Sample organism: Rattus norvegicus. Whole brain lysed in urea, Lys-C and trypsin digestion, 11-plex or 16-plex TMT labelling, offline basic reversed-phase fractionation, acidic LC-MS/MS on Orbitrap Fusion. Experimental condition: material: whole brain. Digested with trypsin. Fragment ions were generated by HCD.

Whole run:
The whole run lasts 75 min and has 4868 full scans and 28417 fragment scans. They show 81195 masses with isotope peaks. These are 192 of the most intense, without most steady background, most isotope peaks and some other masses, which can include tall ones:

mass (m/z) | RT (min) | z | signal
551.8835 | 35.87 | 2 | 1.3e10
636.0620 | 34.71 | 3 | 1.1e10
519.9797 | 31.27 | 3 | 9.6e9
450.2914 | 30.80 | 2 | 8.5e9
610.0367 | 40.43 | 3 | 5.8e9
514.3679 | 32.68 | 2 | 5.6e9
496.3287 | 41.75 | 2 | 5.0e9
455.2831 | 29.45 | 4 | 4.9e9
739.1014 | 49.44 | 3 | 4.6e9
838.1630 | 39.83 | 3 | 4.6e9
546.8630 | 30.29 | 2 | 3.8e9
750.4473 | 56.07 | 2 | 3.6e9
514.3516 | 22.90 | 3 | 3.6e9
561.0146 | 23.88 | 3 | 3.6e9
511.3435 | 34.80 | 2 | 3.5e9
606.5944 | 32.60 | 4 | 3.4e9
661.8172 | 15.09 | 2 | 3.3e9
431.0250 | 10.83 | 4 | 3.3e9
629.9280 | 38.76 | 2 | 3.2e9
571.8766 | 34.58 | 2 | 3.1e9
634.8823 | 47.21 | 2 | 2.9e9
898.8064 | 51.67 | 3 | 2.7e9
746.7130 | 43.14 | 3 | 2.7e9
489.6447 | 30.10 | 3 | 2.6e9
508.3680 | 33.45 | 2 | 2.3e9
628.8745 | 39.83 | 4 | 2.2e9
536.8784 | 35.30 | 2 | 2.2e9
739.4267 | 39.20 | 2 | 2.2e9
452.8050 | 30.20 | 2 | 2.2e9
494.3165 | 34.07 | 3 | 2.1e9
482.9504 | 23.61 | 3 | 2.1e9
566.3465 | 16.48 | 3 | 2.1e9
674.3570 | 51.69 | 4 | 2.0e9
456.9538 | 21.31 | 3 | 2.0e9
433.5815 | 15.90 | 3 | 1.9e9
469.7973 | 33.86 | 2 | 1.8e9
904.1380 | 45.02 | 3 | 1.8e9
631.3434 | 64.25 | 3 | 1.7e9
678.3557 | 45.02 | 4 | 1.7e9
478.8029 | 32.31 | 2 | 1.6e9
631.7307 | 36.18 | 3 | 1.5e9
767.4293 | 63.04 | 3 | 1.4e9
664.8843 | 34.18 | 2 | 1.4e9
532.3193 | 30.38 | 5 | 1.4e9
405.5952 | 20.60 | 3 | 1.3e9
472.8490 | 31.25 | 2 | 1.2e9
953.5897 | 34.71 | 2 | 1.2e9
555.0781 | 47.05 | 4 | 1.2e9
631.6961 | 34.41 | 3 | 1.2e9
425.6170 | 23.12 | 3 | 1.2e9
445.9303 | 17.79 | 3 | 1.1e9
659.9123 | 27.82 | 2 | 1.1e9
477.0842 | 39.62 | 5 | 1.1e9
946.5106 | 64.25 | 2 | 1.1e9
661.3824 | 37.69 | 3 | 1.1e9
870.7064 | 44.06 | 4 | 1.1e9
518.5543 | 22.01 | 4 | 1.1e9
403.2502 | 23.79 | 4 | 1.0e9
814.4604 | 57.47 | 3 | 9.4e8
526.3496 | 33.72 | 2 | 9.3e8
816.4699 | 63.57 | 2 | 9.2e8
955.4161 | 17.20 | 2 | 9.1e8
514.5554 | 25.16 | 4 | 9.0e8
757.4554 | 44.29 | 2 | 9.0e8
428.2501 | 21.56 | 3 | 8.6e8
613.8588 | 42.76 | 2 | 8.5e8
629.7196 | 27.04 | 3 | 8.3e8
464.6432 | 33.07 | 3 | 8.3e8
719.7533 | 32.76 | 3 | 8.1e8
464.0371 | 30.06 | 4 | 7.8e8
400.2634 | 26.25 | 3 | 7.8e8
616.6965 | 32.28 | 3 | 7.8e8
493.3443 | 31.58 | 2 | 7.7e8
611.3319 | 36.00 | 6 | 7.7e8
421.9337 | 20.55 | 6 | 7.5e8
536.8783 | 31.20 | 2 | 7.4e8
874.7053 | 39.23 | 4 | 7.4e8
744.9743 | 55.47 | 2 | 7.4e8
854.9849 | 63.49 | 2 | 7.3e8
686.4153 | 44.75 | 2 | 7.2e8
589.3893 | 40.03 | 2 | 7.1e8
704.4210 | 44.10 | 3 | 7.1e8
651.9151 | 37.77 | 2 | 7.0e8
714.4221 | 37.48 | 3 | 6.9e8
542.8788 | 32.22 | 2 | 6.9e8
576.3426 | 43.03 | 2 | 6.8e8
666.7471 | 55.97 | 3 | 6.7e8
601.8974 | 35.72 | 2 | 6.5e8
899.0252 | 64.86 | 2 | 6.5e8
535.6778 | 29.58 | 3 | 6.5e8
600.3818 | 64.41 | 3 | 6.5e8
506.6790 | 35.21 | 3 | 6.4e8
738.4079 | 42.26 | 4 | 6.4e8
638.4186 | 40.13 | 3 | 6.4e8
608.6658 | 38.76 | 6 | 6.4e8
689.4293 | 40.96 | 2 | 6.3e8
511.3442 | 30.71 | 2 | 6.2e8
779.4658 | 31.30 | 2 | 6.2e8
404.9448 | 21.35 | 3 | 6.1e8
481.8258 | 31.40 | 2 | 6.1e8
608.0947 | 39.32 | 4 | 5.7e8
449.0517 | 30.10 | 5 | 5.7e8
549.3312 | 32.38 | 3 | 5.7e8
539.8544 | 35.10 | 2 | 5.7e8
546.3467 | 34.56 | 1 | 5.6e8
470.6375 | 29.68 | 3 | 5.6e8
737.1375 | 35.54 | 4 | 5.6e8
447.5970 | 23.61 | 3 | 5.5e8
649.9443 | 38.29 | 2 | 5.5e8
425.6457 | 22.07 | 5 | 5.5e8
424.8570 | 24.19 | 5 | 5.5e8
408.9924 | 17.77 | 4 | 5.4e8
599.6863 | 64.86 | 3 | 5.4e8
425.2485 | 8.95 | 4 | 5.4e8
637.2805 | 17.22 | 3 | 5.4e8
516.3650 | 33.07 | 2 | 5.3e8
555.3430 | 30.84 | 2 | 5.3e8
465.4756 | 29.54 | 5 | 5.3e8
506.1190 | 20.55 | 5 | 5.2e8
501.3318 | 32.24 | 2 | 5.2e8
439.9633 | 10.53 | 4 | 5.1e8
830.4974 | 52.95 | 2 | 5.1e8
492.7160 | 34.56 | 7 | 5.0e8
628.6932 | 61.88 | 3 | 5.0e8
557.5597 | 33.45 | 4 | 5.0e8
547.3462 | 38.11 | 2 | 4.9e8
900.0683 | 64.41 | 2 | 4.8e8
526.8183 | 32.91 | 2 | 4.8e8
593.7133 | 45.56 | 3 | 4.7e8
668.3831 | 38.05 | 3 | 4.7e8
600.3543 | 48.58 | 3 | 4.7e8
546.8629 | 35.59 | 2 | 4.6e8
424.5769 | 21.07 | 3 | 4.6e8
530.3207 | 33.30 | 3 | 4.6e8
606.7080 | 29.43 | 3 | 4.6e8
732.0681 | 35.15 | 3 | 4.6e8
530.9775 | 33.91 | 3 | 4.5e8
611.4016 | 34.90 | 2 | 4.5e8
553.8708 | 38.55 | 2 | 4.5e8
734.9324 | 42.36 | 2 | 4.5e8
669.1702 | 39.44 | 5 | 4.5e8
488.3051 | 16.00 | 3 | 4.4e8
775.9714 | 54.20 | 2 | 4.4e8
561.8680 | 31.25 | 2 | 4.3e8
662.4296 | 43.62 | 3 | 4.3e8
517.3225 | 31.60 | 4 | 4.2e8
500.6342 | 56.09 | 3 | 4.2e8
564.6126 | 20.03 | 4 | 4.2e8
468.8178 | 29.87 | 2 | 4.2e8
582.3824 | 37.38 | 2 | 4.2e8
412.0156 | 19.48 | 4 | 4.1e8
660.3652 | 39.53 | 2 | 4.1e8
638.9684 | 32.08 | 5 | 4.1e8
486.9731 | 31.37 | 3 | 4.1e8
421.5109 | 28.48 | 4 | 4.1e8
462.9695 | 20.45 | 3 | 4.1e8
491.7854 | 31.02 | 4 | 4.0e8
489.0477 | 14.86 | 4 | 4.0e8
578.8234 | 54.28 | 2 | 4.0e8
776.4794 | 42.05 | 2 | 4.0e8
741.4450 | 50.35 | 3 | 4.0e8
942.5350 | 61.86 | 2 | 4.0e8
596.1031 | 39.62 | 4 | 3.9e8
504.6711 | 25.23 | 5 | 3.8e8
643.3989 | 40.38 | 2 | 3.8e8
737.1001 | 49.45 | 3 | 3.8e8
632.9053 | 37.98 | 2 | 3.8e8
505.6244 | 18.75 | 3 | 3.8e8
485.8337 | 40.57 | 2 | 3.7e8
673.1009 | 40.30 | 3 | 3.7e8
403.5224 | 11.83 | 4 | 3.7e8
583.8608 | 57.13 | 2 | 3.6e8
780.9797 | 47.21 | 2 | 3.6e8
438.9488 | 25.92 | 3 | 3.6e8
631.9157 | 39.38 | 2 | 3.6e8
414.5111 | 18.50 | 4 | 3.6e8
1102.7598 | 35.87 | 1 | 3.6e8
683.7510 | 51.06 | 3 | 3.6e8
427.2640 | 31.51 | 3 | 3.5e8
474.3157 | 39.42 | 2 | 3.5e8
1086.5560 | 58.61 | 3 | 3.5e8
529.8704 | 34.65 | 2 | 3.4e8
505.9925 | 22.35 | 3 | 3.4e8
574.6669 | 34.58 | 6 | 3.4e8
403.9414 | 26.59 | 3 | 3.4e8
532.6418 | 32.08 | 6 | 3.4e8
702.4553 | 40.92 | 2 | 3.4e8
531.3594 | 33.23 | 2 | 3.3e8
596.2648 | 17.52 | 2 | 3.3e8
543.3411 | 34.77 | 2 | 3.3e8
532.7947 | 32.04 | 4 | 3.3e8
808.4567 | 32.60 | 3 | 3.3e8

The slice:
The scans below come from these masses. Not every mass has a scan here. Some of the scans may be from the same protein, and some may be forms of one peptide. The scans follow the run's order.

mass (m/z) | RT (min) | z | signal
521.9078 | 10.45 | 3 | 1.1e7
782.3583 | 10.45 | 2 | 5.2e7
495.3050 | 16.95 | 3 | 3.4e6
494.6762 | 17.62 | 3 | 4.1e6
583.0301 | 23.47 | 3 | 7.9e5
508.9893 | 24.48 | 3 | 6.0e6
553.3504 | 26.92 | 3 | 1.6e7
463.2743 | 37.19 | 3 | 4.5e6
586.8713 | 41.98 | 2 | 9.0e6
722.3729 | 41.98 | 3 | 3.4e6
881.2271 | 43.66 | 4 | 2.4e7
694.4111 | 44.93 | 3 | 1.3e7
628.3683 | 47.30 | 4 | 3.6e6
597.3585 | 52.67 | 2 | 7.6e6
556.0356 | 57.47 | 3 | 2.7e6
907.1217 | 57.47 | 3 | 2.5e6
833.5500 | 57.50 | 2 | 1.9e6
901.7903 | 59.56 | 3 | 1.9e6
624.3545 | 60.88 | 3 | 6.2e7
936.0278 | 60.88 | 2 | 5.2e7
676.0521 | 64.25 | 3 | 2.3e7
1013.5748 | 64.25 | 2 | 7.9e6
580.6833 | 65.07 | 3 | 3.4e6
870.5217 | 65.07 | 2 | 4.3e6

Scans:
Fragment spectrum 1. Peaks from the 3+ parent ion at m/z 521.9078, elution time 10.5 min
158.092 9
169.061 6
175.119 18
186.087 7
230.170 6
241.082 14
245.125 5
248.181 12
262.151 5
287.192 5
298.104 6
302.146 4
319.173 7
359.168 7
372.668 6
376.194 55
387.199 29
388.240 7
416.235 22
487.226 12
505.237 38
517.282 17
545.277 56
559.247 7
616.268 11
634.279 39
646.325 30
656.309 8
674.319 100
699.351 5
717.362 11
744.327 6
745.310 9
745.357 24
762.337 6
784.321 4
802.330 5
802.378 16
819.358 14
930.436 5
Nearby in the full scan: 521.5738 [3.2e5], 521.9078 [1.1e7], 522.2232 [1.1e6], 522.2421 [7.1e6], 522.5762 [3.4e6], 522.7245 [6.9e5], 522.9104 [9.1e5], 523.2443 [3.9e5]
Peptide call: (+229.16)-GEEEAGQEEGGSR (confidence 0.99)
From: E3 ubiquitin-protein ligase HUWE1 (Huwe1, P51593)
Peaks accounted for: b4+ = 674.32, b3+ = 545.28, y4+ = 376.19, y6+ = 634.28, y5+ = 505.24, a4+ = 646.33, b5+ = 745.36, b2+ = 416.24, y1+ = 175.12, a3+ = 517.28, b6+ = 802.38, y8+ = 819.36, y5-H2O+ = 487.23, a5+ = 717.36, y6-H2O+ = 616.27, y1-NH3+ = 158.09, y7-NH3+ = 745.31, b4-H2O+ = 656.31, int. GQ = 186.09, y4-NH3+ = 359.17, y3+ = 319.17, a2+ = 388.24, y7+ = 762.34, y7-H2O+ = 744.33, cleaved tag = 230.17, y7-H2O++ = 372.67, y8-NH3+ = 802.33, b7+ = 930.44, y2+ = 262.15, y2-NH3+ = 245.13, b1+ = 287.19, y3-NH3+ = 302.15

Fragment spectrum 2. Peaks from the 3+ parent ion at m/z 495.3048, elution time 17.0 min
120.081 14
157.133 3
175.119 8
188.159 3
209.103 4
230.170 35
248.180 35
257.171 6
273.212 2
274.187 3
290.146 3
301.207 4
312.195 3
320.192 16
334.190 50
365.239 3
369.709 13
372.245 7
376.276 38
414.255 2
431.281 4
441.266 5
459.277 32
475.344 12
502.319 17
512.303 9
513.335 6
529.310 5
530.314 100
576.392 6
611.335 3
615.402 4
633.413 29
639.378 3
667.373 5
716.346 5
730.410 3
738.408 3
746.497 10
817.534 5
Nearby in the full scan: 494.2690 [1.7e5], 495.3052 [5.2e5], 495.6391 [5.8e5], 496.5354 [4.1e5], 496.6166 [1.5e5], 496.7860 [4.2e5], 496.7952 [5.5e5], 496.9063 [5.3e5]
Peptide call: (+229.16)-AASAHAIGTVK(+229.16) (confidence 0.99)
From: cAMP-dependent protein kinase type II-beta regulatory subunit (Prkar2b, P12369)
Peaks accounted for: b4+ = 530.31, b5++ = 334.19, y1+ = 376.28, cleaved tag = 230.17, b3+ = 459.28, y4+ = 633.41, a4+ = 502.32, b6++ = 369.71, y2+ = 475.34, y5+ = 746.50, b4-H2O+ = 512.30, b2+ = 372.25, y3+ = 576.39, b3-H2O+ = 441.27, y6+ = 817.53, b5+ = 667.37, y4-H2O+ = 615.40, a3+ = 431.28, b1+ = 301.21, int. AH = 209.10, a5+ = 639.38, b6+ = 738.41, y5-NH3++ = 365.24, a1+ = 273.21

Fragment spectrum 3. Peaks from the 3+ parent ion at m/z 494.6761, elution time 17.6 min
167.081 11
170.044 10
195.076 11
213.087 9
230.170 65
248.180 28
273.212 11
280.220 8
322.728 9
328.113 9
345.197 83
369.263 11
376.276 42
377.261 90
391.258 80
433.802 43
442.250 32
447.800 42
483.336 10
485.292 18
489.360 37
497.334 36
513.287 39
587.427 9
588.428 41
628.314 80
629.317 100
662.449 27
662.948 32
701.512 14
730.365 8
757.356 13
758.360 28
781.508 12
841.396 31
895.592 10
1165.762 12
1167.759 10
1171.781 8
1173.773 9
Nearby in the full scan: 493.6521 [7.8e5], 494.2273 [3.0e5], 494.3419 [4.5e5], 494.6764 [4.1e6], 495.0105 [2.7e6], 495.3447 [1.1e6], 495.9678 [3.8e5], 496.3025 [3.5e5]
Peptide call: (+229.16)-K(+229.16)GHIVIK(+229.16) (confidence 0.99)
From: Rap guanine nucleotide exchange factor 2 (Rapgef2, F1M386)
Peaks accounted for: b3++ = 391.26, cleaved tag = 230.17, b4++ = 447.80, y1+ = 376.28, y3+ = 588.43, y2+ = 489.36, b5++ = 497.33, y4+ = 701.51, b3+ = 781.51, y6+ = 895.59, b2++ = 322.73, b1+ = 587.43

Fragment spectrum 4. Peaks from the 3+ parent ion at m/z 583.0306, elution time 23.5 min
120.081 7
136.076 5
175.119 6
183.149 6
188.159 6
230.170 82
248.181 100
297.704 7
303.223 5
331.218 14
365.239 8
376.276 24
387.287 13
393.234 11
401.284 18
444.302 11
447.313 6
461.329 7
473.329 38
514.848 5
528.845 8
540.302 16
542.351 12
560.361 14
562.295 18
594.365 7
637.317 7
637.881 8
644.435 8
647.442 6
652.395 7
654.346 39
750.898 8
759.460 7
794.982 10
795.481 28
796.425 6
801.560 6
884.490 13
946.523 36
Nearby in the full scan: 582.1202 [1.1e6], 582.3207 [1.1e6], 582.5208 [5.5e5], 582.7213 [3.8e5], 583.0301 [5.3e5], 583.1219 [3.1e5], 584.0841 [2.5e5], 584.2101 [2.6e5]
Peptide call: (+229.16)-TLK(+229.16)PGTMSPK(+229.16) (confidence 0.99)
From: Tyrosine-protein kinase Fgr (Fgr, Q6P6U0)
Peaks accounted for: cleaved tag = 230.17, y2+ = 473.33, y7+ = 946.52, y1+ = 376.28, b3++ = 401.28, b1+ = 331.22, y3+ = 560.36, y3-H2O+ = 542.35, b2+ = 444.30, b6++ = 528.85, b8++ = 637.88, b7++ = 594.37, y8++ = 652.40, b3+ = 801.56, a1+ = 303.22

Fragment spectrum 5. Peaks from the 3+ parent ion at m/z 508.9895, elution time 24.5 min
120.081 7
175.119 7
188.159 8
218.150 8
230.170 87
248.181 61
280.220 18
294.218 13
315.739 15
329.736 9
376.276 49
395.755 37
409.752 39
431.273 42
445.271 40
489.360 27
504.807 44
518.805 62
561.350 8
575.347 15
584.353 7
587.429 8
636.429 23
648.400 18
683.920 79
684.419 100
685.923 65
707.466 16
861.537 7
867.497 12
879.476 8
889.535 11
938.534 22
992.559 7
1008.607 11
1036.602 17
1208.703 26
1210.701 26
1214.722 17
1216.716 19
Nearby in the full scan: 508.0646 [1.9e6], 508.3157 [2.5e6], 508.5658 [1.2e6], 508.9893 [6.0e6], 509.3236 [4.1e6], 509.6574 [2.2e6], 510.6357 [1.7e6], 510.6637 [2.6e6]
Peptide call: (+229.16)-K(+229.16)AC(+57.02)AFIK(+229.16) (confidence 0.99)
From: Dolichyl-diphosphooligosaccharide--protein glycosyltransferase subunit 2 (Rpn2, P25235)
Peaks accounted for: cleaved tag = 230.17, b5++ = 518.81, y1+ = 376.28, b4++ = 445.27, b3++ = 409.75, y2+ = 489.36, y3+ = 636.43, y6+ = 938.53, b5+ = 1036.60, y4+ = 707.47, b6++ = 575.35, b1++ = 294.22, y5+ = 867.50, b4+ = 889.54, a5+ = 1008.61, b2++ = 329.74, b1+ = 587.43, imm(F) = 120.08, a4+ = 861.54

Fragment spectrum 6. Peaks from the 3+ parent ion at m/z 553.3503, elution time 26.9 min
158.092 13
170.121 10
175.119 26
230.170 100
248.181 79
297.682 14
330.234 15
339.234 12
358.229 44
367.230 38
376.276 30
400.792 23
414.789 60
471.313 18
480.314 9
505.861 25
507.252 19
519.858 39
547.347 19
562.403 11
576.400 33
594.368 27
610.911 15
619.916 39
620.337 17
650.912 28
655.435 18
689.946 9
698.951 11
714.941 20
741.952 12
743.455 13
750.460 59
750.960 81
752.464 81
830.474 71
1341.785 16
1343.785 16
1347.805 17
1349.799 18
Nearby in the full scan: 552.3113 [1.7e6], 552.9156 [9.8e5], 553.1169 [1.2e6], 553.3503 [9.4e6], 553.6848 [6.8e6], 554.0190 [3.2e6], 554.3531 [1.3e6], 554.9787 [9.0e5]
Peptide call: (+229.16)-QIK(+229.16)PLLSASSR (confidence 0.99)
From: E3 ubiquitin-protein ligase HUWE1 (Huwe1, P51593)
Peaks accounted for: cleaved tag = 230.17, y8+ = 830.47, b3++ = 414.79, b1+ = 358.23, b5++ = 519.86, b7++ = 619.92, b6++ = 576.40, y10++ = 650.91, y9++ = 594.37, y1+ = 175.12, y5+ = 507.25, p-H2O+++ = 547.35, b2+ = 471.31, b8++ = 655.44, y6+ = 620.34, b7-H2O++ = 610.91, a1+ = 330.23, y1-NH3+ = 158.09, b9++ = 698.95, b9-H2O++ = 689.95

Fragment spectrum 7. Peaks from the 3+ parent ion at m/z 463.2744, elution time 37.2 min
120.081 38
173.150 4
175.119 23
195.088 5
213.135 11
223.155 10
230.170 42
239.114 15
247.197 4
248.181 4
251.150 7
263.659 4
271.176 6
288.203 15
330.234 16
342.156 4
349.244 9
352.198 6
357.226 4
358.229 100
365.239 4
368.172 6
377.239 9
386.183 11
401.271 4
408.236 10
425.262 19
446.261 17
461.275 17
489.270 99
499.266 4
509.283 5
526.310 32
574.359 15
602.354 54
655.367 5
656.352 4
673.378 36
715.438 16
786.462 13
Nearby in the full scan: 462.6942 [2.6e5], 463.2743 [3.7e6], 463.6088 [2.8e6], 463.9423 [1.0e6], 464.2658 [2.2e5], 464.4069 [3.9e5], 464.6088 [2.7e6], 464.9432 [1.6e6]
Peptide call: (+229.16)-QMLLFTHIR (confidence 0.99)
From: E3 ubiquitin-protein ligase HUWE1 (Huwe1, P51593)
Peaks accounted for: b1+ = 358.23, b2+ = 489.27, b3+ = 602.35, cleaved tag = 230.17, imm(F) = 120.08, y5+ = 673.38, y4+ = 526.31, y1+ = 175.12, y3+ = 425.26, a2+ = 461.28, b4+ = 715.44, a1+ = 330.23, y2+ = 288.20, a3+ = 574.36, int. TH = 239.11, y6+ = 786.46, y3++ = 213.14, int. FTH = 386.18, y3-NH3+ = 408.24, int. HI-CO = 223.16, int. HI = 251.15, y2-NH3+ = 271.18, int. THI = 352.20, int. FTH-H2O = 368.17, y4-NH3+ = 509.28, y5-H2O+ = 655.37, y4++ = 263.66, int. LFTH = 499.27, y5-NH3+ = 656.35

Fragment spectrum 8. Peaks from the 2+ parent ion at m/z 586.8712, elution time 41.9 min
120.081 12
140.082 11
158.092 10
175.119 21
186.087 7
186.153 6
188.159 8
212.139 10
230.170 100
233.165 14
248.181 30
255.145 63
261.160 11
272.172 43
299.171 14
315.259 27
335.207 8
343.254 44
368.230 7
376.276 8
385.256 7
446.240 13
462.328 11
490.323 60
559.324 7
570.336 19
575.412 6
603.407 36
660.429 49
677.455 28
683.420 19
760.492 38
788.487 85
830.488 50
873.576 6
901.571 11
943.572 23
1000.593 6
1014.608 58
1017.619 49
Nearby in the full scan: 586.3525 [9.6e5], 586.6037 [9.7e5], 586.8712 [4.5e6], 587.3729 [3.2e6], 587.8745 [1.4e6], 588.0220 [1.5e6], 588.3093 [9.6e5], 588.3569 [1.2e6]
Peptide call: (+229.16)-LFIGQIPR (confidence 0.99)
From: CUGBP Elav-like family member 4 (Celf4, A0A8I5ZKE7)
Peaks accounted for: cleaved tag = 230.17, b5+ = 788.49, y2-NH3+ = 255.15, b2+ = 490.32, y7+ = 830.49, b4+ = 660.43, b1+ = 343.25, y2+ = 272.17, a5+ = 760.49, b3+ = 603.41, a1+ = 315.26, y1+ = 175.12, y5+ = 570.34, y6+ = 683.42, int. FI-CO = 233.17, int. IGQ = 299.17, int. FIGQ = 446.24, imm(F) = 120.08, b6+ = 901.57, int. FI = 261.16, a2+ = 462.33, y1-NH3+ = 158.09, y3+ = 385.26, y3-NH3+ = 368.23, int. GQ = 186.09, a6+ = 873.58, a3+ = 575.41

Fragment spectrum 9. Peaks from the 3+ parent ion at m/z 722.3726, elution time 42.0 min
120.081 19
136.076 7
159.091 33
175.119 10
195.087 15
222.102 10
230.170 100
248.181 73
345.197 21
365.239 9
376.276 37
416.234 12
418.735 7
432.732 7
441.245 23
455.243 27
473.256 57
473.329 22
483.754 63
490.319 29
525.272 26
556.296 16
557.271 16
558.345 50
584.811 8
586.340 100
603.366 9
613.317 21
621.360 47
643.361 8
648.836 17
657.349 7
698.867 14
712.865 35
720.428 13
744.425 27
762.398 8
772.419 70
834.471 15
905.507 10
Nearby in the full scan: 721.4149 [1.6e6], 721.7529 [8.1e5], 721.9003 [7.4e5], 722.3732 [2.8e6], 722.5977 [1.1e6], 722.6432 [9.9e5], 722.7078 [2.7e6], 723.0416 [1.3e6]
Peptide call: (+229.16)-DAGLWHGM(+15.99)FANVMNK(+229.16) (confidence 0.99)
From: Disco-interacting protein 2 homolog B (Dip2b, A0ABK0M0J6)
Peaks accounted for: cleaved tag = 230.17, b4+ = 586.34, b5+ = 772.42, b7++ = 483.75, b3+ = 473.26, a4+ = 558.35, y3+ = 621.36, y1+ = 376.28, imm(W) = 159.09, y2+ = 490.32, a5+ = 744.43, b6++ = 455.24, b1+ = 345.20, imm(F) = 120.08, b8++ = 557.27, y5+ = 834.47, int. HG = 195.09, y4+ = 720.43, b2+ = 416.23, y6+ = 905.51

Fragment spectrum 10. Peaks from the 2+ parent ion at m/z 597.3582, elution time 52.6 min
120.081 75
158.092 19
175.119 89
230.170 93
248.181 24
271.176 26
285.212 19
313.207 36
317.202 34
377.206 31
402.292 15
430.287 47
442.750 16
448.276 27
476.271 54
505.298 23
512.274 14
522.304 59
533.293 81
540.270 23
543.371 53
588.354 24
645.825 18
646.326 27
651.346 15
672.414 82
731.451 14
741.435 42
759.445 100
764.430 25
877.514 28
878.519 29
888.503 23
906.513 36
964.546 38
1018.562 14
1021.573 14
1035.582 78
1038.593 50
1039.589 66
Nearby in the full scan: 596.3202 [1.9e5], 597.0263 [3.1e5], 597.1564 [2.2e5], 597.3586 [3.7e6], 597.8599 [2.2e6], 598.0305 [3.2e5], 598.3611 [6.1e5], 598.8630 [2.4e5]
Peptide call: (+229.16)-SLLESFLR (confidence 0.99)
From: Sorting nexin 19 (Snx19, D3ZXB9)
Peaks accounted for: b5+ = 759.45, cleaved tag = 230.17, y1+ = 175.12, b4+ = 672.41, imm(F) = 120.08, y4+ = 522.30, b3+ = 543.37, b2+ = 430.29, b5-H2O+ = 741.44, b6+ = 906.51, b1+ = 317.20, a6+ = 878.52, y7+ = 877.51, y2-NH3+ = 271.18, y6+ = 764.43, p-H2O++ = 588.35, b6-H2O+ = 888.50, y1-NH3+ = 158.09, y5+ = 651.35, a2+ = 402.29, a5+ = 731.45

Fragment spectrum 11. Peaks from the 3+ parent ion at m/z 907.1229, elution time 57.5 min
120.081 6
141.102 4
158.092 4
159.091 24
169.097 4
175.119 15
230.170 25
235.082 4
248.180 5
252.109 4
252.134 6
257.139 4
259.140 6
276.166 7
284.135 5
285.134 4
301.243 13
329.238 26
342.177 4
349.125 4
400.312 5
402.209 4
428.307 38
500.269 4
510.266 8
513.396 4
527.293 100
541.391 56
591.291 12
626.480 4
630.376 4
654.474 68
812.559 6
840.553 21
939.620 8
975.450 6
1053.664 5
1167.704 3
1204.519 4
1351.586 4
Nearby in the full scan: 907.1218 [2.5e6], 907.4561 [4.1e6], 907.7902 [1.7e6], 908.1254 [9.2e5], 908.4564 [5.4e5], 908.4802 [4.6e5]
Peptide call: (+229.16)-VVLLWVNNHFNDFEGDPAM(+15.99)TR (confidence 0.99)
From: Rap guanine nucleotide exchange factor 2 (Rapgef2, F1M386)
Peaks accounted for: y5-CH4SO+ = 527.29, b4+ = 654.47, b3+ = 541.39, b2+ = 428.31, b1+ = 329.24, cleaved tag = 230.17, imm(W) = 159.09, b5+ = 840.55, y1+ = 175.12, a1+ = 301.24, y5+ = 591.29, b6+ = 939.62, y2+ = 276.17, y9-CH4SO+ = 975.45, a5+ = 812.56, imm(F) = 120.08, y2-NH3+ = 259.14, b7+ = 1053.66, a2+ = 400.31, int. HF-CO = 257.14, a3+ = 513.40, int. PA = 169.10, y1-NH3+ = 158.09, a4+ = 626.48, int. NH = 252.11, y12-CH4SO+ = 1351.59, y11-CH4SO+ = 1204.52, int. PA-CO = 141.10, int. HF = 285.13, b8+ = 1167.70

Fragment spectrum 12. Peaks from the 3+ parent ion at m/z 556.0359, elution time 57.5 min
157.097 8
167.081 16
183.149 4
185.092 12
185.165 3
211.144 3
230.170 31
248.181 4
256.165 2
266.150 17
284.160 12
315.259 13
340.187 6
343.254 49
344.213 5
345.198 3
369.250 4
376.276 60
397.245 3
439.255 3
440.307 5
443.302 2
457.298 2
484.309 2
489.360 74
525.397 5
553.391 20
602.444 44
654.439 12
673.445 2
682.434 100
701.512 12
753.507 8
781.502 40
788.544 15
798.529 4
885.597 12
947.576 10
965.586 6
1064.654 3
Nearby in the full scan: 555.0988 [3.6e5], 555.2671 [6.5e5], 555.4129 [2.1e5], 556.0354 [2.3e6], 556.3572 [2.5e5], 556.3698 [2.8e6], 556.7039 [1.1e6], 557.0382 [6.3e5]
Peptide call: (+229.16)-LPIEVPSVILK(+229.16) (confidence 0.99)
From: Family with sequence similarity 120 member C (Fam120c, A0A8I6A052)
Peaks accounted for: b4+ = 682.43, y2+ = 489.36, y1+ = 376.28, b1+ = 343.25, y3+ = 602.44, b5+ = 781.50, cleaved tag = 230.17, b3+ = 553.39, int. VPS-H2O = 266.15, int. PS-H2O = 167.08, y5+ = 788.54, a1+ = 315.26, int. VPS = 284.16, y4+ = 701.51, a4+ = 654.44, int. PS = 185.09, y6+ = 885.60, b7-H2O+ = 947.58, int. PS-CO = 157.10, a5+ = 753.51, int. PIE = 340.19, b7+ = 965.59, a3+ = 525.40, b2+ = 440.31, int. PI-CO = 183.15, int. PSVI = 397.25, b8+ = 1064.65, int. PIEV = 439.26, int. PI = 211.14, y6++ = 443.30

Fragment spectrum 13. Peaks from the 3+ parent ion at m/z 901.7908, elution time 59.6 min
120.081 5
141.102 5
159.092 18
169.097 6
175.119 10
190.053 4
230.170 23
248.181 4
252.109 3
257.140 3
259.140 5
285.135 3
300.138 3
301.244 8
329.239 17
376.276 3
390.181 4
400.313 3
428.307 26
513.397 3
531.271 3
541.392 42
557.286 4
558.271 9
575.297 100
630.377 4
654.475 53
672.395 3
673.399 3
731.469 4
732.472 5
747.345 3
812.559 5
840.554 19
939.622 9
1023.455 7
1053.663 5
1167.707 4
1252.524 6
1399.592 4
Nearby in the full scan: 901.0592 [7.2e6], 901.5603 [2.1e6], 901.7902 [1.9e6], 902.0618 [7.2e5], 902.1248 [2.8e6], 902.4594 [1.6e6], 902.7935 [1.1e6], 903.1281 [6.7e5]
Relative to scan 11, the neutral mass is about 16.00 Da lighter. Shared peaks include scan 11's b2+, b3+, b4+, b5+, b6+, b7+, b8+ and y1+. Moved by the same mass: that scan's y5+ to 575.30.
Peptide call: (+229.16)-VVLLWVNNHFNDFEGDPAMTR (confidence 0.99)
From: Rap guanine nucleotide exchange factor 2 (Rapgef2, F1M386)
Peaks accounted for: y5+ = 575.30, b4+ = 654.48, b3+ = 541.39, b2+ = 428.31, cleaved tag = 230.17, b5+ = 840.55, imm(W) = 159.09, b1+ = 329.24, y1+ = 175.12, y5-NH3+ = 558.27, b6+ = 939.62, a1+ = 301.24, y9+ = 1023.46, int. PA = 169.10, y11+ = 1252.52, b7+ = 1053.66, int. PA-CO = 141.10, a5+ = 812.56, y2-NH3+ = 259.14, imm(F) = 120.08, y12+ = 1399.59, b8+ = 1167.71, y3-NH3+ = 390.18, y5-H2O+ = 557.29, y7+ = 747.35, int. PAM = 300.14, int. HF = 285.14, a2+ = 400.31, int. NH = 252.11, a3+ = 513.40, int. HF-CO = 257.14

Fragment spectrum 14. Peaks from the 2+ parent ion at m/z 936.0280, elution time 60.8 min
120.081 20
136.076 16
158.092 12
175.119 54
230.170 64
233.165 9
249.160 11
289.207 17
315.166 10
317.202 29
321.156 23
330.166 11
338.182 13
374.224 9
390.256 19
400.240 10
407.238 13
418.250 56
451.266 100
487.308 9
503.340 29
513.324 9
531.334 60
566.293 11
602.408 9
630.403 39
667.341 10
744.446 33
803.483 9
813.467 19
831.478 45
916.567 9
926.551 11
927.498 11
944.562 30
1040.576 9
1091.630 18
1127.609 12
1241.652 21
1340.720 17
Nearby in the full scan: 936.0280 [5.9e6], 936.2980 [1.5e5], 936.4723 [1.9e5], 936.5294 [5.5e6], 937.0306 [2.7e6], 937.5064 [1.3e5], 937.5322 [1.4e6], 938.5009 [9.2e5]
Peptide call: (+229.16)-STLVNSLFLTDLYR (confidence 0.99)
From: Septin-4 (Septin4, A0A096MJN4)
Peaks accounted for: y3+ = 451.27, cleaved tag = 230.17, b3+ = 531.33, b2+ = 418.25, y1+ = 175.12, b6+ = 831.48, b4+ = 630.40, b5+ = 744.45, b7+ = 944.56, a3+ = 503.34, b1+ = 317.20, y2-NH3+ = 321.16, y10+ = 1241.65, imm(F) = 120.08, b6-H2O+ = 813.47, a2+ = 390.26, b8+ = 1091.63, a1+ = 289.21, y11+ = 1340.72, imm(Y) = 136.08, y2+ = 338.18, y1-NH3+ = 158.09, y9+ = 1127.61, b7-H2O+ = 926.55, int. LTD = 330.17, y7+ = 927.50, y4+ = 566.29, b2-H2O+ = 400.24, int. NSL = 315.17, y5+ = 667.34, a7+ = 916.57, b3-H2O+ = 513.32, a6+ = 803.48, y8+ = 1040.58, a4+ = 602.41

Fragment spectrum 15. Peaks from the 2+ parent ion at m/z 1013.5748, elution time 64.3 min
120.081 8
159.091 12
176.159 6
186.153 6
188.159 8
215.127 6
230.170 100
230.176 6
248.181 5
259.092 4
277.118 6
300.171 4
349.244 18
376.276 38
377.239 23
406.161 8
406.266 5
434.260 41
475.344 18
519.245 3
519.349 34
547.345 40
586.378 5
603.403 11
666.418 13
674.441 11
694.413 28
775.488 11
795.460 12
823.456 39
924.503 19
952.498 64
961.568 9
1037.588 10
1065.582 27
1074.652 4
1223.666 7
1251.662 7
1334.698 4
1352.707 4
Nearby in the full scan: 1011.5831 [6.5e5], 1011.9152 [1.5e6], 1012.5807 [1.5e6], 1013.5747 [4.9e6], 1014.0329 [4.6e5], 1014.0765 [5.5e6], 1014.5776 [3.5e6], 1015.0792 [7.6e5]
Peptide call: (+229.16)-FGLFEELWTAQVK(+229.16) (confidence 0.99)
From: Threonine--tRNA ligase, mitochondrial (Tars2, Q68FW7)
Peaks accounted for: cleaved tag = 230.17, b6+ = 952.50, b2+ = 434.26, b3+ = 547.35, b5+ = 823.46, y1+ = 376.28, a3+ = 519.35, b4+ = 694.41, b7+ = 1065.58, b1+ = 377.24, a6+ = 924.50, a1+ = 349.24, y2+ = 475.34, a4+ = 666.42, a5+ = 795.46, imm(W) = 159.09, y4+ = 674.44, y3+ = 603.40, y5+ = 775.49, a7+ = 1037.59, y6+ = 961.57, int. FEE = 406.16, imm(F) = 120.08, a8+ = 1223.67, b8+ = 1251.66, int. FE = 277.12, y3-NH3+ = 586.38, a2+ = 406.27, int. LW = 300.17, int. EE = 259.09, b9-H2O+ = 1334.70, y7+ = 1074.65, b9+ = 1352.71, int. LFEE = 519.25

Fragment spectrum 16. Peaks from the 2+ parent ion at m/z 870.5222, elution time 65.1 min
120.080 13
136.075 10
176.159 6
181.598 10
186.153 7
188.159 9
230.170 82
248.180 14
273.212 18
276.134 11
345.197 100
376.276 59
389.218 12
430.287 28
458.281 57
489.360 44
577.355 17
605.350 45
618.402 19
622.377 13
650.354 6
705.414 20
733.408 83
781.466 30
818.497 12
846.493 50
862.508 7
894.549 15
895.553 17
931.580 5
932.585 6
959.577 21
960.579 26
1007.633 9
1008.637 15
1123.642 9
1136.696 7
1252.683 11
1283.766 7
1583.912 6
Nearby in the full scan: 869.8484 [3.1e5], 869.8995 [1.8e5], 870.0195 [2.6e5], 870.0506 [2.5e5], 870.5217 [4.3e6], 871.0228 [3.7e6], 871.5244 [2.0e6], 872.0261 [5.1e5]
Peptide call: (+229.16)-DLFQLIYELK(+229.16) (confidence 0.99)
From: Disabled homolog 1 (Dab1, Q8CJH2)
Peaks accounted for: b1+ = 345.20, b4+ = 733.41, cleaved tag = 230.17, y1+ = 376.28, b2+ = 458.28, b5+ = 846.49, b3+ = 605.35, y2+ = 489.36, y4+ = 781.47, a2+ = 430.29, b6+ M+1 = 960.58, b6+ = 959.58, a4+ = 705.41, y3+ = 618.40, a3+ = 577.36, y5+ = 894.55, imm(F) = 120.08, a5+ = 818.50, int. LFQ = 389.22, int. FQ = 276.13, imm(Y) = 136.08, y6+ = 1007.63, a6+ M+1 = 932.59, a6+ = 931.58

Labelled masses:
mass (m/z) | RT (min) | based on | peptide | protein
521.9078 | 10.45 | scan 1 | (+229.16)-GEEEAGQEEGGSR | Huwe1
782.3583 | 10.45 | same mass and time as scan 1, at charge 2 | (+229.16)-GEEEAGQEEGGSR | Huwe1
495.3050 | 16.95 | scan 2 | (+229.16)-AASAHAIGTVK(+229.16) | Prkar2b
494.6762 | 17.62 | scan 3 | (+229.16)-K(+229.16)GHIVIK(+229.16) | Rapgef2
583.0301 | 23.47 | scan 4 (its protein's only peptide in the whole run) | (+229.16)-TLK(+229.16)PGTMSPK(+229.16) | Fgr (rests on one peptide)
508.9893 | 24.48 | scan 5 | (+229.16)-K(+229.16)AC(+57.02)AFIK(+229.16) | Rpn2
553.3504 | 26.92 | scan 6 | (+229.16)-QIK(+229.16)PLLSASSR | Huwe1
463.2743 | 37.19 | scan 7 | (+229.16)-QMLLFTHIR | Huwe1
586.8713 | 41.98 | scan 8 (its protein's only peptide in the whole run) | (+229.16)-LFIGQIPR | Celf4 (rests on one peptide)
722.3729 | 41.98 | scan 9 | (+229.16)-DAGLWHGM(+15.99)FANVMNK(+229.16) | Dip2b
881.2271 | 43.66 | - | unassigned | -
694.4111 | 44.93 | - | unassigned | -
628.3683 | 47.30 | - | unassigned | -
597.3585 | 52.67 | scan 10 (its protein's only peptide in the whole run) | (+229.16)-SLLESFLR | Snx19 (rests on one peptide)
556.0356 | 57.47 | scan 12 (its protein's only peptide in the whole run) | (+229.16)-LPIEVPSVILK(+229.16) | Fam120c (rests on one peptide)
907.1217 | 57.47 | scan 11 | (+229.16)-VVLLWVNNHFNDFEGDPAM(+15.99)TR | Rapgef2
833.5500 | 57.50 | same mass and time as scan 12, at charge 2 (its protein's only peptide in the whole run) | (+229.16)-LPIEVPSVILK(+229.16) | Fam120c (rests on one peptide)
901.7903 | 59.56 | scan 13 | (+229.16)-VVLLWVNNHFNDFEGDPAMTR | Rapgef2
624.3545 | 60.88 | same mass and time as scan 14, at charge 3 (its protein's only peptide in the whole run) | (+229.16)-STLVNSLFLTDLYR | Septin4 (rests on one peptide)
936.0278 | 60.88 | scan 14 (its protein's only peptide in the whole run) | (+229.16)-STLVNSLFLTDLYR | Septin4 (rests on one peptide)
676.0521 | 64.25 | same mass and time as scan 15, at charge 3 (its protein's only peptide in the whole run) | (+229.16)-FGLFEELWTAQVK(+229.16) | Tars2 (rests on one peptide)
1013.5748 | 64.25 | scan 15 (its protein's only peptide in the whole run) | (+229.16)-FGLFEELWTAQVK(+229.16) | Tars2 (rests on one peptide)
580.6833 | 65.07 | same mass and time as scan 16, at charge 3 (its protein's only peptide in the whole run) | (+229.16)-DLFQLIYELK(+229.16) | Dab1 (rests on one peptide)
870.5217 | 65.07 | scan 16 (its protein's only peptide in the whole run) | (+229.16)-DLFQLIYELK(+229.16) | Dab1 (rests on one peptide)

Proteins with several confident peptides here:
- Scans 1, 6 and 7: 3 peptides of E3 ubiquitin-protein ligase HUWE1 (Huwe1, P51593). These scans cover residues 254-262, 1124-1134 and 1376-1388 of its 4454 residues.
- Scans 3, 11 and 13: 2 peptides of Rap guanine nucleotide exchange factor 2 (Rapgef2, F1M386). These scans cover residues 267-273 and 332-352 of its 1496 residues.